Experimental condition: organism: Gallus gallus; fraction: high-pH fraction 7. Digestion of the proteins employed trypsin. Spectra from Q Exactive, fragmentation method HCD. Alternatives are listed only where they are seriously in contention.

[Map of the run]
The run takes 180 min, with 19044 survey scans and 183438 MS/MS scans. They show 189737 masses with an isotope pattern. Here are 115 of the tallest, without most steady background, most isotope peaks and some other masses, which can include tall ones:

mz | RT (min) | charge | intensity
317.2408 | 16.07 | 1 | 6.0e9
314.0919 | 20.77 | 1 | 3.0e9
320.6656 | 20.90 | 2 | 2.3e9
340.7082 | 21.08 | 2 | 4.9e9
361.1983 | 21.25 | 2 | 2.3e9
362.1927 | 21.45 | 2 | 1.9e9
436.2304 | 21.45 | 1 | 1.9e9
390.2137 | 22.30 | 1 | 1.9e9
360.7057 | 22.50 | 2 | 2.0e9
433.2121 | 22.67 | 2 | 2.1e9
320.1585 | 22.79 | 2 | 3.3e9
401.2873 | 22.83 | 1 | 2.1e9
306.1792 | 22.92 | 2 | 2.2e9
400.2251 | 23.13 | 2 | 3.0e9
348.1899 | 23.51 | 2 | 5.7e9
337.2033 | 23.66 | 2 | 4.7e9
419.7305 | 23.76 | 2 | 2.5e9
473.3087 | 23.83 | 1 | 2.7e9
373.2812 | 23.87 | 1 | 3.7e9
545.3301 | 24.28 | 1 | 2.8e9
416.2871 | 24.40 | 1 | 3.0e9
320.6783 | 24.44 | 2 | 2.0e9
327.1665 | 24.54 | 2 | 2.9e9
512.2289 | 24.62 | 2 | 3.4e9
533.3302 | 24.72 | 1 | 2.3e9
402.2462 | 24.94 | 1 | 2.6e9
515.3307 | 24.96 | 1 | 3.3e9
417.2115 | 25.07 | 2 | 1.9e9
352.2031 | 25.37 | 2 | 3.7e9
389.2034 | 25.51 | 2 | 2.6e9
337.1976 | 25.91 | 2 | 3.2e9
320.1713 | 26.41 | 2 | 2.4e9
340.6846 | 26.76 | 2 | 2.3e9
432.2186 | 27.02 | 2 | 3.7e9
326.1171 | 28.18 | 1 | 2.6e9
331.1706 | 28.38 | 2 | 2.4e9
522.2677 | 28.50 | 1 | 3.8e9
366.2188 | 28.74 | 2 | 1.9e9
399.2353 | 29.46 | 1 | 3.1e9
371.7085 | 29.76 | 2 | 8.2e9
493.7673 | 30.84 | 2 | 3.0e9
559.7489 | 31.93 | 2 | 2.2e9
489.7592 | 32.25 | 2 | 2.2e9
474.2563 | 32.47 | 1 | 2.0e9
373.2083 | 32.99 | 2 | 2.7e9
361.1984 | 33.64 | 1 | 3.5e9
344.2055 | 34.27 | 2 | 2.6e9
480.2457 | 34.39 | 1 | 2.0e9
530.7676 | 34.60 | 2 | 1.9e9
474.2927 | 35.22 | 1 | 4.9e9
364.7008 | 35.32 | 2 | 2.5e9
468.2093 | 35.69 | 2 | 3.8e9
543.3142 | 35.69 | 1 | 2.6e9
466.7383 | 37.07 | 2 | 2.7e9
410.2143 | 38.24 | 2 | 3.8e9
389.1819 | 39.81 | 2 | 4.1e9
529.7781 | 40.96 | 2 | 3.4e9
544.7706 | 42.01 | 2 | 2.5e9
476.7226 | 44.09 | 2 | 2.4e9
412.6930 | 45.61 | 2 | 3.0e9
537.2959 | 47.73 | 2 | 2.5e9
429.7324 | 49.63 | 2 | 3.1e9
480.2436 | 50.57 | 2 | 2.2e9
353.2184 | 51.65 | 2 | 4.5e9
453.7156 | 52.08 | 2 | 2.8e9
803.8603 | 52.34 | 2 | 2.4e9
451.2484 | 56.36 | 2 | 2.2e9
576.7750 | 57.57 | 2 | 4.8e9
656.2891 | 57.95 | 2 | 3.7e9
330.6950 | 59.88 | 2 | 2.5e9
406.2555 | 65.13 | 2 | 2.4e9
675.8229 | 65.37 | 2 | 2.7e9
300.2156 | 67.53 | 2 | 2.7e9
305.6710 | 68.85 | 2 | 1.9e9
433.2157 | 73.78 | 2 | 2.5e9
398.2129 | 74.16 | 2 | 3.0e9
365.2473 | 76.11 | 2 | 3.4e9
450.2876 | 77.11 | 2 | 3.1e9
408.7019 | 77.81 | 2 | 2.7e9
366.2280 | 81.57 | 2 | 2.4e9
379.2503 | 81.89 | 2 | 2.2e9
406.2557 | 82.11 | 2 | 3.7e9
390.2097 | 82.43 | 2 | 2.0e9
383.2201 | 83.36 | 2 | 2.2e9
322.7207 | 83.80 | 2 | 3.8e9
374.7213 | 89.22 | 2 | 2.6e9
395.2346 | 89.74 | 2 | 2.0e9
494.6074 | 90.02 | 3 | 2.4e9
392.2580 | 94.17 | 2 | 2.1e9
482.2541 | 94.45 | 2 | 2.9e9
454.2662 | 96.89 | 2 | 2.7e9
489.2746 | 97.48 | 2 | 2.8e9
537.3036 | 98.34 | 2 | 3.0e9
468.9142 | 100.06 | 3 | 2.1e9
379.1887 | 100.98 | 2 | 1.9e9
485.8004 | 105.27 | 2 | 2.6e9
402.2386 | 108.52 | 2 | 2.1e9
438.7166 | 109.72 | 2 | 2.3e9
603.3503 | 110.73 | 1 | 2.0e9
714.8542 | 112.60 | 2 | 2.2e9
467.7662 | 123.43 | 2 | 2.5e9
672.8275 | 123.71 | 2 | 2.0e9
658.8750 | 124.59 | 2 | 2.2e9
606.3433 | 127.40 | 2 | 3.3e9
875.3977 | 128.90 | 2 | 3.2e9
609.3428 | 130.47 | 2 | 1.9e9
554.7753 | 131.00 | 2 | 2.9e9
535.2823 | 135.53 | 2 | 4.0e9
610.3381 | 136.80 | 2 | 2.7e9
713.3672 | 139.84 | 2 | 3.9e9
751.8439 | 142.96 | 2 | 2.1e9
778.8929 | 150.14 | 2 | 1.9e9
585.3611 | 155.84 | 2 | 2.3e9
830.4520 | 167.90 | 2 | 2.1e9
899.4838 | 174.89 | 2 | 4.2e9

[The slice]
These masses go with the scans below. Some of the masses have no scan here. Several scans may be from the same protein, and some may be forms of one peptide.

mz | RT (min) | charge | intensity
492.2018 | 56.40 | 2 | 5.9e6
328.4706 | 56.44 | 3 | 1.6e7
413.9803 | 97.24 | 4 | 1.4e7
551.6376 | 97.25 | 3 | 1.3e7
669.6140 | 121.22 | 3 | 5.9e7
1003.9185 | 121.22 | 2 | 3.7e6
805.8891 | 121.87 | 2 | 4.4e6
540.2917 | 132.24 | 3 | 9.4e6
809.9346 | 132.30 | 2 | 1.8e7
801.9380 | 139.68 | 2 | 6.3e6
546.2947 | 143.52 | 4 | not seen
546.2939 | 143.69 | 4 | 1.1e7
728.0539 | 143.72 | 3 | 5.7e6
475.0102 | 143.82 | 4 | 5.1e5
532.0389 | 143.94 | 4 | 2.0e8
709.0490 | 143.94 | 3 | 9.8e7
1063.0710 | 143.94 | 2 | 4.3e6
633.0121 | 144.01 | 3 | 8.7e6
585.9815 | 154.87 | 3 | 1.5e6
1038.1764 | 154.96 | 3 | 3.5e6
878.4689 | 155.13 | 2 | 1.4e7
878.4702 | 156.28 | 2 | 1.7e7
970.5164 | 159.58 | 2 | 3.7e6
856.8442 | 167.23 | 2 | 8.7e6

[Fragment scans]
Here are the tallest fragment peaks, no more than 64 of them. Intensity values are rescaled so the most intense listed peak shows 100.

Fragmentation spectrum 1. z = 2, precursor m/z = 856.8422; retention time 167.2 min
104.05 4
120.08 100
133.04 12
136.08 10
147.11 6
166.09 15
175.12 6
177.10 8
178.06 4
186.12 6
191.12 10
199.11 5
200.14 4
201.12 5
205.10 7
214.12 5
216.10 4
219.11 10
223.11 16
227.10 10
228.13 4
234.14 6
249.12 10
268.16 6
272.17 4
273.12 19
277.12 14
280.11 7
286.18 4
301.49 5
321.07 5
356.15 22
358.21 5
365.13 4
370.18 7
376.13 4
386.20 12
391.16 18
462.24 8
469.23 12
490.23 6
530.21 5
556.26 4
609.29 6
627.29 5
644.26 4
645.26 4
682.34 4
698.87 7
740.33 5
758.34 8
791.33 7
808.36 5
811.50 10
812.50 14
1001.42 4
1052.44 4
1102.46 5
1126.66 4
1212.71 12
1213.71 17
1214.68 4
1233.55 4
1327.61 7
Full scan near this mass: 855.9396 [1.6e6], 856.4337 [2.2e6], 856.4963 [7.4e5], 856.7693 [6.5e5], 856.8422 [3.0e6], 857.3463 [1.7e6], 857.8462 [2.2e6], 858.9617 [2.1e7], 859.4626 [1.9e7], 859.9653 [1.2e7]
Top hit: FENVNGFTNC(+57.02)C(+57.02)FGF
Match probability: 0.99
Fragment assignments: y1+ +F = 166.09 | y2+ +G = 223.11 | y3+ +F = 370.18 | y4+ +C(+57.02) = 530.21 | b2+ +FE = 277.12 | b3+ +N = 391.16 | b4+ +V = 490.23 | b7+ +NGF = 808.36 | y2-H2O+ = 205.10 | b6-NH3+ = 644.26 | b7-NH3+ = 791.33 | a2+ = 249.12 | a4+ = 462.24 | internal-C(+57.02)FG = 365.13 | internal-TNC(+57.02) = 376.13 | imm F = 120.08 | imm C(cam) = 133.04

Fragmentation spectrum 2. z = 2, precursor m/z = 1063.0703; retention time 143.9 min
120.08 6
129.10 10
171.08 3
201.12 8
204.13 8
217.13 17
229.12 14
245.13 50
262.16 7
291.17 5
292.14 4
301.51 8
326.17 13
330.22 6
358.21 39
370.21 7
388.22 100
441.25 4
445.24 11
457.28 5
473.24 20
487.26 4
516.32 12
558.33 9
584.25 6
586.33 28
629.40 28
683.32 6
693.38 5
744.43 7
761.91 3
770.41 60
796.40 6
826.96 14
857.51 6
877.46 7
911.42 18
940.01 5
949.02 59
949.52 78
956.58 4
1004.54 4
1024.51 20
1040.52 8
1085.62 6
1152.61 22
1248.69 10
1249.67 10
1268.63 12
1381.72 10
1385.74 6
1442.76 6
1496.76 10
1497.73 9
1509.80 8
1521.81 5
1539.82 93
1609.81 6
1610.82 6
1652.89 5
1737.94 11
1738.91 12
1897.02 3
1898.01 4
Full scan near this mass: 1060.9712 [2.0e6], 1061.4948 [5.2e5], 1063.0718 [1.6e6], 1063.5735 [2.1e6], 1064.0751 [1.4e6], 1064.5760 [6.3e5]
Top hit: VEPFLPGHYEVLDLKPSGK
Match probability: 0.99
Fragment assignments: y2+ +GK = 204.13 | y3+ +S = 291.17 | y4+ +P = 388.22 | y5+ +K = 516.32 | y6+ +L = 629.40 | y7+ +D = 744.43 | y8+ +L = 857.51 | y9+ +V = 956.58 | y10+ +E = 1085.62 | y11+ +Y = 1248.69 | y12+ +H = 1385.74 | y13+ +G = 1442.76 | y14+ +P = 1539.82 | y14++ = 770.41 | y15+ +L = 1652.89 | y15++ = 826.96 | y17+ +PF = 1897.02 | y17++ = 949.02 | b2+ +VE = 229.12 | b3+ +P = 326.17 | b4+ +F = 473.24 | b5+ +L = 586.33 | b8+ +PGH = 877.46 | b9+ +Y = 1040.52 | b11+ +EV = 1268.63 | b12+ +L = 1381.72 | b14+ +DL = 1609.81 | y1-H2O+ = 129.10 | y4-H2O+ = 370.21 | y14-H2O+ = 1521.81 | y17-H2O++ = 940.01 | y18-H2O++ = 1004.54 | a2+ = 201.12 | a4+ = 445.24 | a5+ = 558.33 | internal-PF-CO = 217.13 | internal-PF = 245.13 | internal-PGH = 292.14 | internal-PFL = 358.21 | internal-EPFL = 487.26 | internal-PGHYE = 584.25 | internal-PGHYEV = 683.32 | imm F = 120.08 | y17++ 13C = 949.52 | b14+ 13C = 1610.82 | y17+ 13C = 1898.01

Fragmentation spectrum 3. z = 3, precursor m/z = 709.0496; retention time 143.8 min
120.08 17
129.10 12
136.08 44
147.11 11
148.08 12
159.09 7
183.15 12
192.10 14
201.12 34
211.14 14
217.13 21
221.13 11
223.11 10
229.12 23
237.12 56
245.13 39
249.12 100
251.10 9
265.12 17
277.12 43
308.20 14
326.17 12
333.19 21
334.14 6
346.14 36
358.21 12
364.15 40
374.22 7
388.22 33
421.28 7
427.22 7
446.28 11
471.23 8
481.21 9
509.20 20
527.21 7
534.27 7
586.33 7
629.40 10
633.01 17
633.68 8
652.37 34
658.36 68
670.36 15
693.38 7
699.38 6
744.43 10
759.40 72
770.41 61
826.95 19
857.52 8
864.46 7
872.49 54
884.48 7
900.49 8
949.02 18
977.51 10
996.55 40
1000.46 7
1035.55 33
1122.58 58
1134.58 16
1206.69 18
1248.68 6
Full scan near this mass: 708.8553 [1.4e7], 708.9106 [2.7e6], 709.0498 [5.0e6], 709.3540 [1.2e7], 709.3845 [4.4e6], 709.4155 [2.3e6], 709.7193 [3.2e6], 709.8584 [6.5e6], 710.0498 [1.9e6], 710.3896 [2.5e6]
Same neutral mass as scan 2, in a different charge state and at about the same time. The peaks in common include scan 2's y4+, y6+, y7+, y8+, y11+, y14++, y15++ and y17++.
Top hit: VEPFLPGHYEVLDLKPSGK
Match probability: 0.99
Fragment assignments: y1+ +K = 147.11 | y4+ +PSG = 388.22 | y6+ +LK = 629.40 | y7+ +D = 744.43 | y8+ +L = 857.52 | y11+ +YEV = 1248.68 | y12++ +H = 693.38 | y14++ +PG = 770.41 | y15++ +L = 826.95 | y16++ +F = 900.49 | y17++ +P = 949.02 | y17+++ = 633.01 | b2+ +VE = 229.12 | b3+ +P = 326.17 | b5+ +FL = 586.33 | y1-H2O+ = 129.10 | a2+ = 201.12 | internal-PFL = 358.21 | imm F = 120.08 | imm Y = 136.08

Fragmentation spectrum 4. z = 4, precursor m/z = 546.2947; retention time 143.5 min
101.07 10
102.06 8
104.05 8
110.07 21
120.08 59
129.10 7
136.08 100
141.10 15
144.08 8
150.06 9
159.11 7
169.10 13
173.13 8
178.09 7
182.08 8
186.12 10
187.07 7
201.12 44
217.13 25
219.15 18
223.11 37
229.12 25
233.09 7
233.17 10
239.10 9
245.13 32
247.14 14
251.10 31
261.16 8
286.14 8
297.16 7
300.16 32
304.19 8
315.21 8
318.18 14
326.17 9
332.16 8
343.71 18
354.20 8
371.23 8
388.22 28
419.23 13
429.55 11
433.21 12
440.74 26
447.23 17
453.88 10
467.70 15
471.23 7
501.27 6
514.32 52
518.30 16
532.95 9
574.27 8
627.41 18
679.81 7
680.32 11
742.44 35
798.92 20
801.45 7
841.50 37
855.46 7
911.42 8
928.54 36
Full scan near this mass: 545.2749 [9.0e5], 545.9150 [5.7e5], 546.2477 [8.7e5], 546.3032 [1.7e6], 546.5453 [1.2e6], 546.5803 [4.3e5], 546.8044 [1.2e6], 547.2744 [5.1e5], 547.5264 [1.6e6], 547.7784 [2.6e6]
Top hit: VEPFLPGHYEVLDLK(+57.02)PSGK
Match probability: 0.40
Runners-up: something else (0.60)
Fragment assignments: y4+ = 388.22 | y6++ +LK(+57.02) = 343.71 | y7+ +D = 801.45 | y14++ = 798.92 | y14+++ = 532.95 | y15++ +L = 855.46 | b2+ +VE = 229.12 | b3+ +P = 326.17 | y1-H2O+ = 129.10 | y2-H2O+ = 186.12 | a2+ = 201.12 | imm E = 102.06 | imm H = 110.07 | imm F = 120.08 | imm Y = 136.08

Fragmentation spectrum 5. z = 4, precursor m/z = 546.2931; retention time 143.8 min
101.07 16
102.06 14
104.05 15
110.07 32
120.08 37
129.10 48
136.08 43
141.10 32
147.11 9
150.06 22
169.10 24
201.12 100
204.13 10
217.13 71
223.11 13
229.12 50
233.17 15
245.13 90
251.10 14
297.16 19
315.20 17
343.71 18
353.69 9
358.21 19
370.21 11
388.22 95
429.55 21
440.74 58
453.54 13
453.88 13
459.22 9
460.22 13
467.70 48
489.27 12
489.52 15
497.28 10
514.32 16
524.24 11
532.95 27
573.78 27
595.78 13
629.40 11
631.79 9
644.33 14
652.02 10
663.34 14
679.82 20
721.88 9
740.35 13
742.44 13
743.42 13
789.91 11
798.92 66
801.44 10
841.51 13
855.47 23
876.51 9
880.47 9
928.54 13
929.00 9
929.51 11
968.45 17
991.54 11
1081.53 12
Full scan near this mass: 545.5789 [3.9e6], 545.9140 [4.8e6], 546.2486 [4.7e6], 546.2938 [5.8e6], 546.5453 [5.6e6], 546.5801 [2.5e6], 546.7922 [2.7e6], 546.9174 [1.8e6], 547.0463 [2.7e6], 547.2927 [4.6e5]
Top hit: VEPFLPGHYEVLDLK(+57.02)PSGK
Match probability: 0.30
Runners-up: VEPFLPGH(+57.02)YEVLDLKPSGK (0.25); VEPFLPGHYEVLD(+57.02)LKPSGK (0.15); VEPFLPGHYE(+57.02)VLDLKPSGK (0.05); something else (0.25)
The doubt is over which residue is modified.
Fragment assignments (top candidate): y1+ +K = 147.11 | y2+ +G = 204.13 | y4+ +PS = 388.22 | y6++ +LK(+57.02) = 343.71 | y7+ +D = 801.44 | y12++ = 721.88 | y14++ +PG = 798.92 | y14+++ = 532.95 | y15++ +L = 855.47 | y16++ +F = 929.00 | y17+++ +P = 652.02 | y17++++ = 489.27 | b2+ +VE = 229.12 | y1-H2O+ = 129.10 | y4-H2O+ = 370.21 | y14-H2O++ = 789.91 | a2+ = 201.12 | internal-PFL = 358.21 | imm E = 102.06 | imm H = 110.07 | imm F = 120.08 | imm Y = 136.08 | y17++++ 13C = 489.52

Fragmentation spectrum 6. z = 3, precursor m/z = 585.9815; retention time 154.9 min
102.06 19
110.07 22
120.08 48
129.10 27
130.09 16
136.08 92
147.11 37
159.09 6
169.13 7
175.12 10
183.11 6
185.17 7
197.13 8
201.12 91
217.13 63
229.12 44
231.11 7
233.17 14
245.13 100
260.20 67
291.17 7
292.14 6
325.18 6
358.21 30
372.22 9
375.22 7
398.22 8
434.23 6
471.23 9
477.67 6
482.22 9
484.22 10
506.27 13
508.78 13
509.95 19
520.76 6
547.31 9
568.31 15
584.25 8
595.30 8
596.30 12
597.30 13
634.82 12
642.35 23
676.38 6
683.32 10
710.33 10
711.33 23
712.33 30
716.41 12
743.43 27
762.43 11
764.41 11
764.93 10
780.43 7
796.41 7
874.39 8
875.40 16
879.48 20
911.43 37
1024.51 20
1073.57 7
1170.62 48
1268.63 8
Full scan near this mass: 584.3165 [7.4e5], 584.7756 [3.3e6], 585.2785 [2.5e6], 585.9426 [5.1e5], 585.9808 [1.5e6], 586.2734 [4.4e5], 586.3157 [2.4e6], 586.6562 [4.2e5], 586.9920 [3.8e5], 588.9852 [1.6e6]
Against scan 2, this peptide measures about 369.20 Da lighter. Shared peaks include scan 2's b2+ and b11+. Moved by the same mass: that scan's y5+ to 147.11 (y1+ here), y6+ to 260.20 (y2+ here), y7+ to 375.22 (y3+ here), y11+ to 879.48 (y7+ here), y13+ to 1073.57 (y9+ here).
Top hit: VEPFLPGHYEVLDLK
Match probability: 0.99
Fragment assignments: y1+ +K = 147.11 | y2+ +L = 260.20 | y3+ +D = 375.22 | y7+ = 879.48 | y8++ +H = 508.78 | y9+ +G = 1073.57 | y10+ +P = 1170.62 | y11++ +L = 642.35 | y13++ +PF = 764.41 | y13+++ = 509.95 | b2+ +VE = 229.12 | b9++ = 520.76 | b11+ +EV = 1268.63 | b11++ = 634.82 | y1-H2O+ = 129.10 | y1-NH3+ = 130.09 | b14-H2O++ = 796.41 | a2+ = 201.12 | internal-PF-CO = 217.13 | internal-PF = 245.13 | internal-PGH = 292.14 | internal-PFL = 358.21 | internal-PGHYE = 584.25 | internal-PGHYEV = 683.32 | imm E = 102.06 | imm H = 110.07 | imm F = 120.08 | imm Y = 136.08

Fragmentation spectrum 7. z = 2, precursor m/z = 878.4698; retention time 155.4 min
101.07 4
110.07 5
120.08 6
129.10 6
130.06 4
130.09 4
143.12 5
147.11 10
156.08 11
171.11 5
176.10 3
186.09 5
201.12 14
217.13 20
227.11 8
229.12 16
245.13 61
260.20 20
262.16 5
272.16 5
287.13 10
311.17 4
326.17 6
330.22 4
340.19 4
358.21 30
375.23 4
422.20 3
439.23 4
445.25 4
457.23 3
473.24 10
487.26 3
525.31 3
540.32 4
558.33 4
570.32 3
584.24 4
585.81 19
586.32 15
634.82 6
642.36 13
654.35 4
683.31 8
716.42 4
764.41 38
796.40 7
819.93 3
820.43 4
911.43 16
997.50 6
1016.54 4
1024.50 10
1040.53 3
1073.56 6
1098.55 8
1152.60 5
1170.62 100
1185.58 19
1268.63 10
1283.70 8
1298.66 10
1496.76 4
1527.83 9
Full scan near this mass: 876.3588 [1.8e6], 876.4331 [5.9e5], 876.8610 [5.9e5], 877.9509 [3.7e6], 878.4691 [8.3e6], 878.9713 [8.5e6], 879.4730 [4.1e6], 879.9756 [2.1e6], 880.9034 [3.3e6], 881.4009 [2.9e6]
Same neutral mass as scan 6, in a different charge state. Recurring here: that scan's b11++, y1+, y2+, y3+, y9+, y10+, y11++ and y13++.
Top hit: VEPFLPGHYEVLDLK
Match probability: 0.99
Fragment assignments: y1+ +K = 147.11 | y2+ +L = 260.20 | y3+ +D = 375.23 | y6+ +EVL = 716.42 | y8+ +HY = 1016.54 | y9+ +G = 1073.56 | y10+ +P = 1170.62 | y10++ = 585.81 | y11+ +L = 1283.70 | y11++ = 642.36 | y13+ +PF = 1527.83 | y13++ = 764.41 | b2+ +VE = 229.12 | b3+ +P = 326.17 | b4+ +F = 473.24 | b5+ +L = 586.32 | b8++ +PGH = 439.23 | b9+ +Y = 1040.53 | b11+ +EV = 1268.63 | b11++ = 634.82 | b13+ +LD = 1496.76 | y1-H2O+ = 129.10 | y1-NH3+ = 130.09 | y10-H2O+ = 1152.60 | y14-H2O++ = 819.93 | y14-NH3++ = 820.43 | a2+ = 201.12 | a4+ = 445.25 | a5+ = 558.33 | internal-PF-CO = 217.13 | internal-PF = 245.13 | internal-PFL = 358.21 | internal-EVLD = 457.23 | internal-EPFL = 487.26 | internal-PGHYE = 584.24 | internal-PGHYEV = 683.31 | imm H = 110.07 | imm F = 120.08

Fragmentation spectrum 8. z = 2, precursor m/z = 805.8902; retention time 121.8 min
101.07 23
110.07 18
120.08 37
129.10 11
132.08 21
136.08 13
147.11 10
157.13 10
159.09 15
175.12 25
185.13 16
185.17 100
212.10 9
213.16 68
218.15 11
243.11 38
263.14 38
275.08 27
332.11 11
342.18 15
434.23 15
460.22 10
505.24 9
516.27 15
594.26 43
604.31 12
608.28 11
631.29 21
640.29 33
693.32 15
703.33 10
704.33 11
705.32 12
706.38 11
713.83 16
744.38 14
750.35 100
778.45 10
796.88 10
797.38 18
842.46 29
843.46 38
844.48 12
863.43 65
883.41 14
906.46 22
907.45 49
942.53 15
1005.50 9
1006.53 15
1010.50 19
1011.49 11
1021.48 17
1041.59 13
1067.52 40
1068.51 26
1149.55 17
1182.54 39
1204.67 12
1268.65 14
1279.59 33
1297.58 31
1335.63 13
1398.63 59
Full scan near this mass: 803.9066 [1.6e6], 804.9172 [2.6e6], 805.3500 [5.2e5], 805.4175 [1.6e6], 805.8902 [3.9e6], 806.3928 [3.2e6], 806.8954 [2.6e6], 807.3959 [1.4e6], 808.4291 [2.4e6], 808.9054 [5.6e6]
Top hit: VLTDDGFLGVC(+57.02)SEAK
Match probability: 0.99
Fragment assignments: y1+ +K = 147.11 | y2+ +A = 218.15 | y4+ +SE = 434.23 | y5+ +C(+57.02) = 594.26 | y6+ +V = 693.32 | y7+ +G = 750.35 | y8+ +L = 863.43 | y9+ +F = 1010.50 | y10+ +G = 1067.52 | y11+ +D = 1182.54 | y12+ +D = 1297.58 | y13+ +T = 1398.63 | b2+ +VL = 213.16 | y1-H2O+ = 129.10 | a2+ = 185.17 | p-NH3++ = 797.38 | internal-TDD = 332.11 | imm F = 120.08

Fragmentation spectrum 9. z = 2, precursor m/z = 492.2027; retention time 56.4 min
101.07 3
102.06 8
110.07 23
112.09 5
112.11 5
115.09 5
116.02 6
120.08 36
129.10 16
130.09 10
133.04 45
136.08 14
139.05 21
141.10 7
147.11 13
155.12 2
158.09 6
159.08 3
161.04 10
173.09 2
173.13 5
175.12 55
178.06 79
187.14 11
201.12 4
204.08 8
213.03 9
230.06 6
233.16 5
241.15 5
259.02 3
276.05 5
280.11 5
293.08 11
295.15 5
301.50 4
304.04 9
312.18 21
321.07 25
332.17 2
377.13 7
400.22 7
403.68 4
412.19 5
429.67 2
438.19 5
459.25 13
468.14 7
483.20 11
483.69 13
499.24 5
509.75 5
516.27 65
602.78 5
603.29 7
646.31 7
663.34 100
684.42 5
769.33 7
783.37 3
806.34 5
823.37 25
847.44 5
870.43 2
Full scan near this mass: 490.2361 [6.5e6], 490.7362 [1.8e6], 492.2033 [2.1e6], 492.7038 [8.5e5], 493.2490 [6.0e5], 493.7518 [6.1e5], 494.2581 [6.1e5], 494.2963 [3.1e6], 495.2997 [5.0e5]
Top hit: C(+57.02)C(+57.02)FGFHR
Match probability: 0.99
Fragment assignments: y1+ +R = 175.12 | y2+ +H = 312.18 | y3+ +F = 459.25 | y4+ +G = 516.27 | y5+ +F = 663.34 | y5++ = 332.17 | y6+ +C(+57.02) = 823.37 | y6++ = 412.19 | b2+ +C(+57.02)C(+57.02) = 321.07 | b3+ +F = 468.14 | y1-NH3+ = 158.09 | y2-NH3+ = 295.15 | y4-NH3+ = 499.24 | y5-NH3+ = 646.31 | y6-NH3+ = 806.34 | y6-NH3++ = 403.68 | a1+ = 133.04 | a2+ = 293.08 | p-H2O++ = 483.20 | p-NH3++ = 483.69 | imm H = 110.07 | imm R-NH3 = 112.09 | imm F = 120.08

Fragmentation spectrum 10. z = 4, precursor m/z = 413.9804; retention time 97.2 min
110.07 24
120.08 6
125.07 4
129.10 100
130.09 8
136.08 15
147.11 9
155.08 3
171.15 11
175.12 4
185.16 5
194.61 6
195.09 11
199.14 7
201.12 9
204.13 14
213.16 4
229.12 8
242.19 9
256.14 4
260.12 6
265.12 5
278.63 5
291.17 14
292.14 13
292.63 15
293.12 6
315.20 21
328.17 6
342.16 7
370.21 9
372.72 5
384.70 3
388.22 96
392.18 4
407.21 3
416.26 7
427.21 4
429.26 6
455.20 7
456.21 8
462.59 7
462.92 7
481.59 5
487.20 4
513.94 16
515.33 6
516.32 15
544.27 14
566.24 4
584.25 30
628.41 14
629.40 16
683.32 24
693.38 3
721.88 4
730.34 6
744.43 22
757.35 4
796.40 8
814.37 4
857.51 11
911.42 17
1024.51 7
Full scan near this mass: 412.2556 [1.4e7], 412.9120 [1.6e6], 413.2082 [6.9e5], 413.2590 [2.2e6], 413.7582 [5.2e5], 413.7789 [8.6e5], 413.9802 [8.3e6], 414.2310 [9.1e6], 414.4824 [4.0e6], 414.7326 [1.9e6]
Relative to scan 2, the neutral mass is about 472.23 Da lighter. Recurring here: that scan's y2+, y3+, y4+, y5+, y6+, y7+ and y8+. Moved by the same mass: scan 2's b11+ to 796.40 (b7+ here).
Top hit: LPGHYEVLDLKPSGK
Match probability: 0.99
Fragment assignments: y1+ +K = 147.11 | y2+ +G = 204.13 | y3+ +S = 291.17 | y4+ +P = 388.22 | y4++ = 194.61 | y5+ +K = 516.32 | y6+ +L = 629.40 | y6++ = 315.20 | y7+ +D = 744.43 | y7++ = 372.72 | y8+ +L = 857.51 | y8++ = 429.26 | y12++ = 693.38 | y12+++ = 462.59 | y13++ +G = 721.88 | y13+++ = 481.59 | y14+++ +P = 513.94 | b7+ = 796.40 | b9+ +LD = 1024.51 | y1-H2O+ = 129.10 | y1-NH3+ = 130.09 | y4-H2O+ = 370.21 | internal-PG = 155.08 | internal-VL-CO = 185.16 | internal-GH = 195.09 | internal-EV-CO = 201.12 | internal-VL = 213.16 | internal-EV = 229.12 | internal-LK = 242.19 | internal-YE-CO = 265.12 | internal-PGH = 292.14 | internal-YE = 293.12 | internal-YEV = 392.18 | internal-PGHY = 455.20 | internal-GHYE = 487.20 | internal-PGHYE = 584.25 | internal-PGHYEV = 683.32 | imm H = 110.07 | imm Y = 136.08 | y12+++ 13C = 462.92

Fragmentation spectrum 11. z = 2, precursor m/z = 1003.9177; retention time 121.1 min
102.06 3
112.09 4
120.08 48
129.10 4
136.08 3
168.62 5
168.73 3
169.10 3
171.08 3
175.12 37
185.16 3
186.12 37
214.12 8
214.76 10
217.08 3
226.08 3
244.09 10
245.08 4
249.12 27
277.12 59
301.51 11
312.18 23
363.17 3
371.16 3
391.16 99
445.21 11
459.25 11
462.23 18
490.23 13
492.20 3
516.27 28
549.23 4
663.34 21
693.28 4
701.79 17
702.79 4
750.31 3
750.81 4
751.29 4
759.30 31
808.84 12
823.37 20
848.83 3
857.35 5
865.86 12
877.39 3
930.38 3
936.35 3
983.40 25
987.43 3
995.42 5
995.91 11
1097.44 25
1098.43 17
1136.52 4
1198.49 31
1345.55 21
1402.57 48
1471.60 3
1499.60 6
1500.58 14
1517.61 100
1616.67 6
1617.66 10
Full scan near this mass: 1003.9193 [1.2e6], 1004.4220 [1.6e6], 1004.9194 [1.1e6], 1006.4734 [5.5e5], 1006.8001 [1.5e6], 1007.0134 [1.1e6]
Compared with scan 1, the neutral mass is about 294.15 Da heavier. The peaks in common include that scan's b2+, b3+ and b4+.
Top hit: FENVN(+0.98)GFTNC(+57.02)C(+57.02)FGFHR
Match probability: 0.99
Fragment assignments: y1+ +R = 175.12 | y2+ +H = 312.18 | y3+ +F = 459.25 | y4+ +G = 516.27 | y5+ +F = 663.34 | y6+ +C(+57.02) = 823.37 | y7+ +C(+57.02) = 983.40 | y8+ +N = 1097.44 | y8++ = 549.23 | y9+ +T = 1198.49 | y10+ +F = 1345.55 | y11+ +G = 1402.57 | y11++ = 701.79 | y12+ +N(+0.98) = 1517.61 | y12++ = 759.30 | y13+ +V = 1616.67 | y13++ = 808.84 | y14++ +N = 865.86 | y15++ +E = 930.38 | b2+ +FE = 277.12 | b3+ +N = 391.16 | b4+ +V = 490.23 | y11-NH3++ = 693.28 | y12-H2O+ = 1499.60 | y12-NH3+ = 1500.58 | y12-H2O++ = 750.31 | y14-NH3++ = 857.35 | a2+ = 249.12 | a3+ = 363.17 | a4+ = 462.23 | p-NH3++ = 995.42 | internal-NV-CO = 186.12 | internal-NV = 214.12 | internal-EN-H2O = 226.08 | internal-EN = 244.09 | imm E = 102.06 | imm R-NH3 = 112.09 | imm F = 120.08 | y12-H2O++ 13C = 750.81 | p-NH3++ 13C = 995.91 | y13+ 13C = 1617.66

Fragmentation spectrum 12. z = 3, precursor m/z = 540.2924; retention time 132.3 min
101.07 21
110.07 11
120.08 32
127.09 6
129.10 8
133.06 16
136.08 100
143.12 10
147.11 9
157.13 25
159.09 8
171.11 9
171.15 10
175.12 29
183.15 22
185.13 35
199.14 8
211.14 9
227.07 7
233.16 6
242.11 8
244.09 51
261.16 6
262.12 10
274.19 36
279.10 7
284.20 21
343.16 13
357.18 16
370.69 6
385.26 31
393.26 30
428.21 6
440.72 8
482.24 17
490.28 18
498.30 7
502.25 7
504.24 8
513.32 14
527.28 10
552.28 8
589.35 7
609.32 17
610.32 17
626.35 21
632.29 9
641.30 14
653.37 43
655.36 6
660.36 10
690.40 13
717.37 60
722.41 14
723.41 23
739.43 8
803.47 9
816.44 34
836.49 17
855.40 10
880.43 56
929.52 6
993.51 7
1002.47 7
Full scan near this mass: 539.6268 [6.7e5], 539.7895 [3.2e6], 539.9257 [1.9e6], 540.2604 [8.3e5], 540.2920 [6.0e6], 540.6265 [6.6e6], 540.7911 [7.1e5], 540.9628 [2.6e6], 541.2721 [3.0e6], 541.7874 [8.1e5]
Top hit: LAVVDQLYGM(+15.99)QPIR
Match probability: 0.99
Fragment assignments: y1+ +R = 175.12 | y3+ +PI = 385.26 | y5+ +M(+15.99)Q = 660.36 | y6+ +G = 717.37 | y7+ +Y = 880.43 | y7++ = 440.72 | y8+ +L = 993.51 | b2+ +LA = 185.13 | b3+ +V = 284.20 | b5+ +VD = 498.30 | b6+ +Q = 626.35 | y6-CH4SO+ = 653.37 | y7-CH4SO+ = 816.44 | y8-CH4SO+ = 929.52 | b6-NH3+ = 609.32 | b7-NH3+ = 722.41 | a2+ = 157.13 | internal-AV-CO = 143.12 | internal-AV = 171.11 | internal-VV-CO = 171.15 | internal-PI-CO = 183.15 | internal-VV = 199.14 | internal-PI = 211.14 | internal-DQ = 244.09 | internal-VDQ = 343.16 | internal-DQL = 357.18 | imm Q = 101.07 | imm Y = 136.08
Further peaks fit a co-eluting peptide: SGPLFNFDVHDDVR [z=3] - b3+ = 242.11 | y2+ = 274.19 | y4+ = 504.24 | y5+ = 641.30 | y7+ = 855.40 | y8+ = 1002.47

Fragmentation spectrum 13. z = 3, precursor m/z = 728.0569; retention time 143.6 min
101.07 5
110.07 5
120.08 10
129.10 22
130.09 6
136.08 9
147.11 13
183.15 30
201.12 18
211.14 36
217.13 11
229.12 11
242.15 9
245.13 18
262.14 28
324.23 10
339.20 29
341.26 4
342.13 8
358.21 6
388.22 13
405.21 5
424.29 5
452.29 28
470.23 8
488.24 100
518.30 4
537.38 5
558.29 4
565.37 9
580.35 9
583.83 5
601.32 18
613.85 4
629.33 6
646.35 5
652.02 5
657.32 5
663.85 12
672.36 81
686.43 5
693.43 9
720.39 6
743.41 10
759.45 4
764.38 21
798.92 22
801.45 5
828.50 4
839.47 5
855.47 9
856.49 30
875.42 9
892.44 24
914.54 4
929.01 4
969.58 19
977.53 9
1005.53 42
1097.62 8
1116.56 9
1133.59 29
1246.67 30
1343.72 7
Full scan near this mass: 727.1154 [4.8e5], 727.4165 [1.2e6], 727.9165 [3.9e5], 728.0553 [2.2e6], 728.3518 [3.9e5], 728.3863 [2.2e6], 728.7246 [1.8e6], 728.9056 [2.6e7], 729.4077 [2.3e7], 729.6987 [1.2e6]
Compared with scan 3, the neutral mass is about 57.02 Da heavier. The peaks in common include scan 3's b2+, y1+ and y4+. Moved by the same mass, divided by the ion's charge: scan 3's y6+ to 686.43, y7+ to 801.45, y8+ to 914.54, y14++ to 798.92, y15++ to 855.47.
Top hit: VEPFLPGHYEVLDLK(+57.02)PSGK
Match probability: 0.75
Runners-up: something else (0.25)
Fragment assignments: y1+ +K = 147.11 | y4+ +PSG = 388.22 | y6+ +LK(+57.02) = 686.43 | y7+ +D = 801.45 | y8+ +L = 914.54 | y14++ = 798.92 | y15++ +L = 855.47 | y16++ +F = 929.01 | y17++ +P = 977.53 | y17+++ = 652.02 | b2+ +VE = 229.12 | y1-H2O+ = 129.10 | y1-NH3+ = 130.09 | a2+ = 201.12 | imm H = 110.07 | imm F = 120.08 | imm Y = 136.08

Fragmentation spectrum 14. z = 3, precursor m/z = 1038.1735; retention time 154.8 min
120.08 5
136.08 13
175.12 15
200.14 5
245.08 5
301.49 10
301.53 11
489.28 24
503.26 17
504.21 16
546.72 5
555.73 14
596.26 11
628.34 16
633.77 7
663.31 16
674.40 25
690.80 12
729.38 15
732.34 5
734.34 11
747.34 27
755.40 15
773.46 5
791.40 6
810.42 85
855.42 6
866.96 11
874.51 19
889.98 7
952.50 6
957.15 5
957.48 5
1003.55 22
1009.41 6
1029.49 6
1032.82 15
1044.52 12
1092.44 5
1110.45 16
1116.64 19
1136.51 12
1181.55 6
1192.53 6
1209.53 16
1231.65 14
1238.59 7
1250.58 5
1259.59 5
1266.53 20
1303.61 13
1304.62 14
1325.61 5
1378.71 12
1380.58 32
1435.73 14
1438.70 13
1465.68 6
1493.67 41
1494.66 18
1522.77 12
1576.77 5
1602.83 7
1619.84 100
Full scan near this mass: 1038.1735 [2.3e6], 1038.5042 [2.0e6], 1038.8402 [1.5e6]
Top hit: DEPLHAAC(+57.02)DTVGNLPSGFDLETVK(+57.02)SNIR
Match probability: 0.90
Fragment assignments: y1+ +R = 175.12 | y4+ +SNI = 489.28 | y5+ +K(+57.02) = 674.40 | y6+ +V = 773.46 | y7+ +T = 874.51 | y8+ +E = 1003.55 | y9+ +L = 1116.64 | y10+ +D = 1231.65 | y11+ +F = 1378.71 | y13+ +SG = 1522.77 | y14+ +P = 1619.84 | y14++ = 810.42 | y15++ +L = 866.96 | y17++ +GN = 952.50 | b2+ +DE = 245.08 | b6+ = 663.31 | b7+ +A = 734.34 | b9+ +C(+57.02)D = 1009.41 | b10+ +T = 1110.45 | b10++ = 555.73 | b11+ +V = 1209.53 | b12+ +G = 1266.53 | b12++ = 633.77 | b13+ +N = 1380.58 | b13++ = 690.80 | b14+ +L = 1493.67 | b14++ = 747.34 | y14-NH3+ = 1602.83 | b10-H2O+ = 1092.44 | b10-H2O++ = 546.72 | b11-H2O++ = 596.26 | b24-H2O++ = 1303.61 | a14+ = 1465.68 | internal-PSGFD = 504.21 | imm F = 120.08

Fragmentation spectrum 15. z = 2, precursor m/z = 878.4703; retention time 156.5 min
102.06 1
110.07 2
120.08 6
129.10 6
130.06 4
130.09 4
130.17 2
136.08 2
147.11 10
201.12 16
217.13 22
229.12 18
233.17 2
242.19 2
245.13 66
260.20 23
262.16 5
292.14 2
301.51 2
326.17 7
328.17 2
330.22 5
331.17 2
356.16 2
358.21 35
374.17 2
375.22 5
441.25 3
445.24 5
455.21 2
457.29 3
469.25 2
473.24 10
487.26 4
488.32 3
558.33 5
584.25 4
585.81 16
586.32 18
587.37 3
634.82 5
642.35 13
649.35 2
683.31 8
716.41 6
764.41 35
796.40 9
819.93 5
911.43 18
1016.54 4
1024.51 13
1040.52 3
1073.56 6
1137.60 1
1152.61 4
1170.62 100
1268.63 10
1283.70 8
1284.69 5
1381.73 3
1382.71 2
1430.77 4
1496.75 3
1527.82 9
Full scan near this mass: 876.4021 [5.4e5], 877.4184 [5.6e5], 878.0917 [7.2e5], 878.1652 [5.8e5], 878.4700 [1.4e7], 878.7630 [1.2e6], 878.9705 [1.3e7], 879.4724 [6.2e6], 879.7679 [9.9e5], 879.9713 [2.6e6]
The same precursor as scan 7. The peaks in common include that scan's y8+, y9+, y10+, y10++, y11+, y11++, y13+ and y13++.
Top hit: VEPFLPGHYEVLDLK
Match probability: 0.99
Fragment assignments: y1+ +K = 147.11 | y2+ +L = 260.20 | y3+ +D = 375.22 | y5+ +VL = 587.37 | y6+ +E = 716.41 | y8+ +HY = 1016.54 | y9+ +G = 1073.56 | y10+ +P = 1170.62 | y10++ = 585.81 | y11+ +L = 1283.70 | y11++ = 642.35 | y12+ +F = 1430.77 | y13+ +P = 1527.82 | y13++ = 764.41 | b2+ +VE = 229.12 | b3+ +P = 326.17 | b4+ +F = 473.24 | b5+ +L = 586.32 | b9+ = 1040.52 | b11+ +EV = 1268.63 | b11++ = 634.82 | b12+ +L = 1381.73 | b13+ +D = 1496.75 | y1-H2O+ = 129.10 | y1-NH3+ = 130.09 | y2-H2O+ = 242.19 | y10-H2O+ = 1152.61 | y14-H2O++ = 819.93 | a2+ = 201.12 | a4+ = 445.24 | a5+ = 558.33 | internal-PF-CO = 217.13 | internal-PF = 245.13 | internal-PGH = 292.14 | internal-EPF-H2O = 356.16 | internal-PFL = 358.21 | internal-EPF = 374.17 | internal-PGHY = 455.21 | internal-EPFL = 487.26 | internal-PGHYE = 584.25 | internal-PFLPGH = 649.35 | internal-PGHYEV = 683.31 | imm E = 102.06 | imm H = 110.07 | imm F = 120.08 | imm Y = 136.08

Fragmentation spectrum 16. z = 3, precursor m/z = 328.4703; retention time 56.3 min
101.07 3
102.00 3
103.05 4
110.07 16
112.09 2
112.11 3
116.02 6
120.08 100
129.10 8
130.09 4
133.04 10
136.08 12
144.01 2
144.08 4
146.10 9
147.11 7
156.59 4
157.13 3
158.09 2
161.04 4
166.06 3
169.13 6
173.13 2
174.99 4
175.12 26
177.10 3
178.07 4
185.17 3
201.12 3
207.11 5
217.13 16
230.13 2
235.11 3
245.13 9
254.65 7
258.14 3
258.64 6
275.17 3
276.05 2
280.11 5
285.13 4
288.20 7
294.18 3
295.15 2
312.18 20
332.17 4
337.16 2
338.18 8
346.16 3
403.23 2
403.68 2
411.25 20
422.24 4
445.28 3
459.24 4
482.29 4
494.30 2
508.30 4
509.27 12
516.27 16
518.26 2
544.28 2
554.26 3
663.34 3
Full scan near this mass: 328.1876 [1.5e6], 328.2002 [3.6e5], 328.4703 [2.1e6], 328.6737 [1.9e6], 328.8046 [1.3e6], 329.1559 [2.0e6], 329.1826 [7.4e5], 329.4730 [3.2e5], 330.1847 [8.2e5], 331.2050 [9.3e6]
The same neutral mass as scan 9, in a different charge state and at about the same time. Shared peaks include scan 9's y1+, y2+, y3+, y4+, y5+ and y5++.
Top hit: C(+57.02)C(+57.02)FGFHR
Match probability: 0.98
Fragment assignments: y1+ +R = 175.12 | y2+ +H = 312.18 | y2++ = 156.59 | y3+ +F = 459.24 | y3++ = 230.13 | y4+ +G = 516.27 | y4++ = 258.64 | y5+ +F = 663.34 | y5++ = 332.17 | y1-NH3+ = 158.09 | y2-NH3+ = 295.15 | y6-NH3++ = 403.68 | a1+ = 133.04 | internal-FH = 285.13 | imm H = 110.07 | imm R-NH3 = 112.09 | imm F = 120.08

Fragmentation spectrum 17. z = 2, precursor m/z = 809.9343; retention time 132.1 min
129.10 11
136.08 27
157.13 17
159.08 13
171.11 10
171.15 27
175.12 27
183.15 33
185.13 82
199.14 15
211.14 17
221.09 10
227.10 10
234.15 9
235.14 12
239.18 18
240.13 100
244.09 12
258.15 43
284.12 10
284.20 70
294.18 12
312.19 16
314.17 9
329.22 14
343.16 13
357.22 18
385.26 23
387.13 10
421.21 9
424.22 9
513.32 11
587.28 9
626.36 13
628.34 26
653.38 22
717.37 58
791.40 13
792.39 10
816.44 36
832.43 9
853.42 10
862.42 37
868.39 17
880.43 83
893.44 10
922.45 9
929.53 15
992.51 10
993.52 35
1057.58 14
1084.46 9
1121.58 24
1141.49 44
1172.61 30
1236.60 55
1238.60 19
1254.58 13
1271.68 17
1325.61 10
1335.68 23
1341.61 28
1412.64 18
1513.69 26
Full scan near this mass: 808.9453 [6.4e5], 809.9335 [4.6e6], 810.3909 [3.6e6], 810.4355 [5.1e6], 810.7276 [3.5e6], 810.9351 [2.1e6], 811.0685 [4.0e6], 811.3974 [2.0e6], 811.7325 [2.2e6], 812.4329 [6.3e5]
Same neutral mass as scan 12, in a different charge state and at about the same time. Shared peaks include scan 12's b2+, b3+, b6+, y1+, y3+, y6+, y7+ and y8+.
Top hit: LAVVDQLYGM(+15.99)QPIR
Match probability: 0.99
Fragment assignments: y1+ +R = 175.12 | y3+ +PI = 385.26 | y4+ +Q = 513.32 | y6+ +GM(+15.99) = 717.37 | y7+ +Y = 880.43 | y8+ +L = 993.52 | y9+ +Q = 1121.58 | y10+ +D = 1236.60 | y11+ +V = 1335.68 | b2+ +LA = 185.13 | b3+ +V = 284.20 | b6+ +VDQ = 626.36 | y6-CH4SO+ = 653.38 | y7-CH4SO+ = 816.44 | y8-CH4SO+ = 929.53 | y9-CH4SO+ = 1057.58 | y10-CH4SO+ = 1172.61 | y11-CH4SO+ = 1271.68 | a2+ = 157.13 | internal-VVD = 314.17 | internal-VDQ = 343.16 | imm Y = 136.08

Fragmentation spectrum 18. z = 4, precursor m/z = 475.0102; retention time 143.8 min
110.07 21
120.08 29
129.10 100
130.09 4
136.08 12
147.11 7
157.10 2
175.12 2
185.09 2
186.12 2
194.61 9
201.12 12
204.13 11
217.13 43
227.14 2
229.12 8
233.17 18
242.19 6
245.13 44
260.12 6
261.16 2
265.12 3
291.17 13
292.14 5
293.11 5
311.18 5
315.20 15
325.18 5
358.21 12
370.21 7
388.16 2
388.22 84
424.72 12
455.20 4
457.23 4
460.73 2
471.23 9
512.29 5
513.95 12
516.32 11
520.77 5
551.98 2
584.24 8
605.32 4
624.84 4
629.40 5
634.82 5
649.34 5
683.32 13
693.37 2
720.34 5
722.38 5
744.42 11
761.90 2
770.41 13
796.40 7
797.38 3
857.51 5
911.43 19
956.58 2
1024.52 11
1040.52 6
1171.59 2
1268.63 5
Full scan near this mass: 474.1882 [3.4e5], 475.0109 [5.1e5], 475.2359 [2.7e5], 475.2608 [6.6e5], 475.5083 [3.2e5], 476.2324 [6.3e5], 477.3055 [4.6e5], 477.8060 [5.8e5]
Against scan 2, the neutral mass is about 228.11 Da lighter. Shared peaks include scan 2's y3+, y4+, y5+, y6+, y7+, y8+, y9+ and y14++. Moved by the same mass: that scan's b4+ to 245.13 (b2+ here), b5+ to 358.21 (b3+ here), b8+ to 649.34 (b6+ here), b11+ to 1040.52 (b9+ here).
Top hit: PFLPGHYEVLDLKPSGK
Match probability: 0.99
Fragment assignments: y1+ +K = 147.11 | y2+ +G = 204.13 | y3+ +S = 291.17 | y4+ +P = 388.22 | y4++ = 194.61 | y5+ +K = 516.32 | y6+ +L = 629.40 | y6++ = 315.20 | y7+ +D = 744.42 | y8+ +L = 857.51 | y9+ +V = 956.58 | y11++ +YE = 624.84 | y12++ +H = 693.37 | y14++ +PG = 770.41 | y14+++ = 513.95 | b2+ +PF = 245.13 | b3+ +L = 358.21 | b5+ +PG = 512.29 | b6+ +H = 649.34 | b6++ = 325.18 | b8++ +YE = 471.23 | b9+ +V = 1040.52 | b9++ = 520.77 | b11+ +LD = 1268.63 | b11++ = 634.82 | y1-H2O+ = 129.10 | y1-NH3+ = 130.09 | y2-H2O+ = 186.12 | y4-H2O+ = 370.21 | y14-NH3++ = 761.90 | a2+ = 217.13 | internal-PS-CO = 157.10 | internal-PS = 185.09 | internal-EV-CO = 201.12 | internal-EV = 229.12 | internal-FL-CO = 233.17 | internal-LK = 242.19 | internal-FL = 261.16 | internal-YE-CO = 265.12 | internal-PGH = 292.14 | internal-YE = 293.11 | internal-PGHY = 455.20 | internal-EVLD = 457.23 | internal-PGHYE = 584.24 | internal-PGHYEV = 683.32 | imm H = 110.07 | imm F = 120.08 | imm Y = 136.08

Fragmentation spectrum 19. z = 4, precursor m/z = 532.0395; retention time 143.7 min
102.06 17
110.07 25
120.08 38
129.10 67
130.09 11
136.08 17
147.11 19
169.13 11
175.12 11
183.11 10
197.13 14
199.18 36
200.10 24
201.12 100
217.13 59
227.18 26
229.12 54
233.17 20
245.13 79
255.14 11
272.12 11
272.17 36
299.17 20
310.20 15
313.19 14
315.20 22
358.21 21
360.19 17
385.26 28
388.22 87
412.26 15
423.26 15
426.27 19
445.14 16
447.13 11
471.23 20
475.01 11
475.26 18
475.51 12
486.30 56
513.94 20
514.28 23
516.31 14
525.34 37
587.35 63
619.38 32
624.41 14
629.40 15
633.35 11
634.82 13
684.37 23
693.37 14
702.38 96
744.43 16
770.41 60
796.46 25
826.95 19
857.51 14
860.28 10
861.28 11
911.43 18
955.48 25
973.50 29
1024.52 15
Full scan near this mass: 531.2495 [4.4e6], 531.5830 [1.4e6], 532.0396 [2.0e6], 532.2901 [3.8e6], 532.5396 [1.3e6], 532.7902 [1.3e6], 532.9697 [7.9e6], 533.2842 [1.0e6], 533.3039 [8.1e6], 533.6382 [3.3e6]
The same neutral mass as scan 3, at another charge and at about the same time. Recurring here: that scan's y1+, y4+, y6+, y7+, y8+, y12++, y14++ and y15++.
Top hit: VEPFLPGHYEVLDLKPSGK
Match probability: 0.99
Fragment assignments: y1+ +K = 147.11 | y4+ +PSG = 388.22 | y5+ +K = 516.31 | y6+ +L = 629.40 | y6++ = 315.20 | y7+ +D = 744.43 | y8+ +L = 857.51 | y12++ = 693.37 | y14++ +PG = 770.41 | y14+++ = 513.94 | y15++ +L = 826.95 | y17++++ +PF = 475.01 | b2+ +VE = 229.12 | b11++ = 634.82 | y1-H2O+ = 129.10 | y1-NH3+ = 130.09 | y12-H2O++ = 684.37 | a2+ = 201.12 | internal-KPS = 313.19 | internal-PFL = 358.21 | imm E = 102.06 | imm H = 110.07 | imm F = 120.08 | imm Y = 136.08 | y17++++ 13C = 475.26 | y17++++ 13C2 = 475.51 | y14+++ 13C = 514.28
Further peaks fit a co-eluting peptide: ILAQVVGDVDTTLPR [z=3] - y1+ = 175.12 | b2+ = 227.18 | y2+ = 272.17 | y3+ = 385.26 | b4+ = 426.27 | y4+ = 486.30 | b5+ = 525.34 | y5+ = 587.35 | b6+ = 624.41 | y6+ = 702.38 | b8+ = 796.46 | y9+ = 973.50

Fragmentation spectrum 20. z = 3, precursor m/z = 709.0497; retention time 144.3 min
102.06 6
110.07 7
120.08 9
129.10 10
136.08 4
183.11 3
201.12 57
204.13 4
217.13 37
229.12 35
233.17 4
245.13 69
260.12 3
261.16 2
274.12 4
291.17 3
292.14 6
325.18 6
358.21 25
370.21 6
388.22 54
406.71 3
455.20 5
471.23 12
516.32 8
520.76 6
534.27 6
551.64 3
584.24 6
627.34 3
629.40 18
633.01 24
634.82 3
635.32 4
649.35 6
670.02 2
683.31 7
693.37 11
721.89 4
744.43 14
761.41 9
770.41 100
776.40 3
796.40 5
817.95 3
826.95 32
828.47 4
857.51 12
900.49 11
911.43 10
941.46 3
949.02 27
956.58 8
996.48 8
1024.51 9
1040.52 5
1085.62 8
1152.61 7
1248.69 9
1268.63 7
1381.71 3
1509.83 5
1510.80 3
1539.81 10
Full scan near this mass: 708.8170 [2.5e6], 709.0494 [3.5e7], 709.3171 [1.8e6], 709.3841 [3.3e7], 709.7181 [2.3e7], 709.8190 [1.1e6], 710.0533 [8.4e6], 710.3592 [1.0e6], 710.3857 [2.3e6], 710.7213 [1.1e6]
The same precursor as scan 3. The peaks in common include that scan's y8+, y11+, y12++, y14++, y15++, y16++, y17++ and y17+++.
Top hit: VEPFLPGHYEVLDLKPSGK
Match probability: 0.99
Fragment assignments: y2+ +GK = 204.13 | y3+ +S = 291.17 | y4+ +P = 388.22 | y5+ +K = 516.32 | y6+ +L = 629.40 | y7+ +D = 744.43 | y8+ +L = 857.51 | y9+ +V = 956.58 | y10+ +E = 1085.62 | y11+ +Y = 1248.69 | y12++ +H = 693.37 | y13++ +G = 721.89 | y14+ +P = 1539.81 | y14++ = 770.41 | y15++ +L = 826.95 | y16++ +F = 900.49 | y17++ +P = 949.02 | y17+++ = 633.01 | b2+ +VE = 229.12 | b9+ = 1040.52 | b9++ = 520.76 | b11+ +EV = 1268.63 | b11++ = 634.82 | b12+ +L = 1381.71 | y1-H2O+ = 129.10 | y4-H2O+ = 370.21 | y14-H2O++ = 761.41 | y15-H2O++ = 817.95 | a2+ = 201.12 | internal-PF-CO = 217.13 | internal-FL-CO = 233.17 | internal-PF = 245.13 | internal-FL = 261.16 | internal-PGH = 292.14 | internal-PFL = 358.21 | internal-PGHY = 455.20 | internal-PGHYE = 584.24 | internal-PFLPGH = 649.35 | internal-PGHYEV = 683.31 | imm E = 102.06 | imm H = 110.07 | imm F = 120.08 | imm Y = 136.08 | b11++ 13C = 635.32

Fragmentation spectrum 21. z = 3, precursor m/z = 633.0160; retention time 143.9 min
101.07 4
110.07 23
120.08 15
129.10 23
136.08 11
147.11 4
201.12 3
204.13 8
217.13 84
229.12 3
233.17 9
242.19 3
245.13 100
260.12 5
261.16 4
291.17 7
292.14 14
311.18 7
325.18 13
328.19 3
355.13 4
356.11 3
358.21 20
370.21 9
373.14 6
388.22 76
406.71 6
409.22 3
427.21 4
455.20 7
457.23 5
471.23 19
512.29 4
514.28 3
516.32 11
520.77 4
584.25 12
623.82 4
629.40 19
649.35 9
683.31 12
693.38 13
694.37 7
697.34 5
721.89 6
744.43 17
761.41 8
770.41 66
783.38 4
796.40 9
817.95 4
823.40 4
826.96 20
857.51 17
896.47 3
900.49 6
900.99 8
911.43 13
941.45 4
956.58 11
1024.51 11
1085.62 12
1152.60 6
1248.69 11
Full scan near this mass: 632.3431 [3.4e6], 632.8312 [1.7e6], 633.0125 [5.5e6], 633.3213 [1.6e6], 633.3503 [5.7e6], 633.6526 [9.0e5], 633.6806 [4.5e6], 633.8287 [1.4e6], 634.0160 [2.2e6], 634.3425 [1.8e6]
The same neutral mass as scan 18, in a different charge state and at about the same time. Shared peaks include that scan's y4+, y5+, y6+, y7+, y8+, y9+, y12++ and y14++.
Top hit: PFLPGHYEVLDLKPSGK
Match probability: 0.90
Fragment assignments: y1+ +K = 147.11 | y2+ +G = 204.13 | y3+ +S = 291.17 | y4+ +P = 388.22 | y5+ +K = 516.32 | y6+ +L = 629.40 | y7+ +D = 744.43 | y8+ +L = 857.51 | y9+ +V = 956.58 | y10+ +E = 1085.62 | y11+ +Y = 1248.69 | y12++ +H = 693.38 | y13++ +G = 721.89 | y14++ +P = 770.41 | y15++ +L = 826.96 | y16++ +F = 900.49 | b2+ +PF = 245.13 | b3+ +L = 358.21 | b5+ +PG = 512.29 | b6+ +H = 649.35 | b6++ = 325.18 | b7++ +Y = 406.71 | b8+ +E = 941.45 | b8++ = 471.23 | b9++ +V = 520.77 | y1-H2O+ = 129.10 | y4-H2O+ = 370.21 | y14-H2O++ = 761.41 | y15-H2O++ = 817.95 | a2+ = 217.13 | internal-EV-CO = 201.12 | internal-EV = 229.12 | internal-FL-CO = 233.17 | internal-LK = 242.19 | internal-FL = 261.16 | internal-PGH = 292.14 | internal-VLD = 328.19 | internal-PGHY = 455.20 | internal-EVLD = 457.23 | internal-PGHYE = 584.25 | internal-PGHYEV = 683.31 | imm H = 110.07 | imm F = 120.08 | imm Y = 136.08 | y16++ 13C = 900.99

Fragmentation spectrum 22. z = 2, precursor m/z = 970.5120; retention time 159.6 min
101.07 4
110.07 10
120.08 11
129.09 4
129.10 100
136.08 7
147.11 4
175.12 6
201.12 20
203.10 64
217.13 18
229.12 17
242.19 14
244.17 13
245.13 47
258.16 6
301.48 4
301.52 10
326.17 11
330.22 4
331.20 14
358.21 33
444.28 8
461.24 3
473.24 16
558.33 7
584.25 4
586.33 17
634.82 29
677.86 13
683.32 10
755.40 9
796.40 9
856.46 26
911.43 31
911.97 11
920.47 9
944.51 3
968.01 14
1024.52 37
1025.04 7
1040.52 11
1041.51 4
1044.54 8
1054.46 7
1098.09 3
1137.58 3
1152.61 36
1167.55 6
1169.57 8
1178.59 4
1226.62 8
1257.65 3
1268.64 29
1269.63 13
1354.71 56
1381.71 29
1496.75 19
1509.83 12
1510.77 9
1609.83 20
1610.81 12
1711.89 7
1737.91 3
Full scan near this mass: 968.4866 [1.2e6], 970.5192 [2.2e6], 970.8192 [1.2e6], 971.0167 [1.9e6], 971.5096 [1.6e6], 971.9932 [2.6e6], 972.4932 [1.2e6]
Relative to scan 15, the neutral mass is about 184.08 Da heavier. The peaks in common include that scan's b3+, b4+, b5+, b9+, b11+, b11++, b12+ and b13+. Shifted by that mass, divided by the ion's charge: that scan's y1+ to 331.20 (y3+ here), y2+ to 444.28 (y4+ here), y9+ to 1257.65 (y11+ here), y10+ to 1354.71 (y12+ here), y10++ to 677.86 (y12++ here).
Top hit: VEPFLPGHYEVLDLKPS
Match probability: 0.99
Fragment assignments: y2+ +PS = 203.10 | y3+ +K = 331.20 | y4+ +L = 444.28 | y11+ = 1257.65 | y12+ +P = 1354.71 | y12++ = 677.86 | y15+ +PFL = 1711.89 | y15++ = 856.46 | b2+ +VE = 229.12 | b3+ +P = 326.17 | b4+ +F = 473.24 | b5+ +L = 586.33 | b9+ = 1040.52 | b10+ +E = 1169.57 | b11+ +V = 1268.64 | b11++ = 634.82 | b12+ +L = 1381.71 | b13+ +D = 1496.75 | b14+ +L = 1609.83 | b15+ +K = 1737.91 | y16-H2O++ = 911.97 | a2+ = 201.12 | a5+ = 558.33 | internal-PF-CO = 217.13 | internal-LK = 242.19 | internal-PF = 245.13 | internal-PFL = 358.21 | internal-PGHYE = 584.25 | internal-PGHYEV = 683.32 | imm H = 110.07 | imm F = 120.08 | imm Y = 136.08

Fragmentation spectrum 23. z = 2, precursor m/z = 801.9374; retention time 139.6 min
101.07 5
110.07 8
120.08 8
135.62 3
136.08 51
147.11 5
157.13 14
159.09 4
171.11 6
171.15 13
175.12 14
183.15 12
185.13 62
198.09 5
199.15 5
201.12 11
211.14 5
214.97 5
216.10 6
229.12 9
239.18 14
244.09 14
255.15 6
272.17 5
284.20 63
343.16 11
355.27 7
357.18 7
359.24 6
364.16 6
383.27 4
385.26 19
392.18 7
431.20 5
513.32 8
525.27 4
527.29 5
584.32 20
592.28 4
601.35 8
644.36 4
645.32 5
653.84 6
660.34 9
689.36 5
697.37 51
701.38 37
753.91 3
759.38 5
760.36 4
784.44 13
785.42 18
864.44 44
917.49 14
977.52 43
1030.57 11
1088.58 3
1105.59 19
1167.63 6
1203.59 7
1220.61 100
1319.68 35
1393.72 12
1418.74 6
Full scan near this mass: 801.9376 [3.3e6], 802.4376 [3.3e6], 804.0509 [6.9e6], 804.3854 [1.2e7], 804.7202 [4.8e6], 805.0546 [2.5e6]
Compared with scan 17, this peptide measures about 15.99 Da lighter. Recurring here: that scan's b2+, b3+, y1+ and y3+. Moved by the same mass: scan 17's y6+ to 701.38, y7+ to 864.44, y8+ to 977.52, y9+ to 1105.59, y10+ to 1220.61.
Top hit: LAVVDQLYGMQPIR
Match probability: 0.98
Fragment assignments: y1+ +R = 175.12 | y3+ +PI = 385.26 | y5+ +MQ = 644.36 | y6+ +G = 701.38 | y7+ +Y = 864.44 | y8+ +L = 977.52 | y9+ +Q = 1105.59 | y10+ +D = 1220.61 | y11+ +V = 1319.68 | y11++ = 660.34 | y12+ +V = 1418.74 | b2+ +LA = 185.13 | b3+ +V = 284.20 | b4+ +V = 383.27 | y10-NH3+ = 1203.59 | a2+ = 157.13 | a4+ = 355.27 | internal-AV = 171.11 | internal-VV-CO = 171.15 | internal-PI-CO = 183.15 | internal-VV = 199.15 | internal-PI = 211.14 | internal-DQ-CO = 216.10 | internal-DQ = 244.09 | internal-VDQ = 343.16 | internal-DQL = 357.18 | imm Q = 101.07 | imm Y = 136.08

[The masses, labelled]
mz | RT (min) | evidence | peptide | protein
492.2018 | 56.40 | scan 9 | C(+57.02)C(+57.02)FGFHR | ASNS
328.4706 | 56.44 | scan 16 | C(+57.02)C(+57.02)FGFHR | ASNS
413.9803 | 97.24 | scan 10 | LPGHYEVLDLKPSGK | ASNS
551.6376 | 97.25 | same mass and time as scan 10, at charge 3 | LPGHYEVLDLKPSGK | ASNS
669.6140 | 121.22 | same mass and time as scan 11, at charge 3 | FENVN(+0.98)GFTNC(+57.02)C(+57.02)FGFHR | ASNS
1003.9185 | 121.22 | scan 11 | FENVN(+0.98)GFTNC(+57.02)C(+57.02)FGFHR | ASNS
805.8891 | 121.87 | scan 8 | VLTDDGFLGVC(+57.02)SEAK | ASNS
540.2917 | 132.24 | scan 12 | LAVVDQLYGM(+15.99)QPIR | ASNS
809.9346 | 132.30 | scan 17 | LAVVDQLYGM(+15.99)QPIR | ASNS
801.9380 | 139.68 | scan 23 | LAVVDQLYGMQPIR | ASNS
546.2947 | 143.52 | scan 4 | VEPFLPGHYEVLDLK(+57.02)PSGK (only a guess) | ASNS, if the peptide is right
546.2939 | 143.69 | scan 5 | VEPFLPGHYEVLDLK(+57.02)PSGK (only a guess) | ASNS, if the peptide is right
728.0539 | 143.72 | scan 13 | VEPFLPGHYEVLDLK(+57.02)PSGK (uncertain) | ASNS, if the peptide is right
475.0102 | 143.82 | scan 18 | PFLPGHYEVLDLKPSGK | ASNS
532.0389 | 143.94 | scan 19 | VEPFLPGHYEVLDLKPSGK | ASNS
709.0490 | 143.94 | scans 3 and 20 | VEPFLPGHYEVLDLKPSGK | ASNS
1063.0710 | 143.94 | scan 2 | VEPFLPGHYEVLDLKPSGK | ASNS
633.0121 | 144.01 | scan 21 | PFLPGHYEVLDLKPSGK | ASNS
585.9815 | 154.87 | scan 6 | VEPFLPGHYEVLDLK | ASNS
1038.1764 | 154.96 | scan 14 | DEPLHAAC(+57.02)DTVGNLPSGFDLETVK(+57.02)SNIR | ASNS
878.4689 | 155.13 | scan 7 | VEPFLPGHYEVLDLK | ASNS
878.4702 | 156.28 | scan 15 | VEPFLPGHYEVLDLK | ASNS
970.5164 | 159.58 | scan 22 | VEPFLPGHYEVLDLKPS | ASNS
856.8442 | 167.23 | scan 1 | FENVNGFTNC(+57.02)C(+57.02)FGF | ASNS

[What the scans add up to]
- Scans 1, 2, 3, 6, 7, 8, 9, 10, 11, 12, 14, 15, 16, 17, 18, 19, 20, 21, 22 and 23: 11 peptides of Asparagine synthetase [glutamine-hydrolyzing] (ASNS, Q5ZJU3). These scans cover residues 34-63, 148-162, 177-195 and 209-236 of its 561 residues. Scans 4, 5 and 13 may belong here too.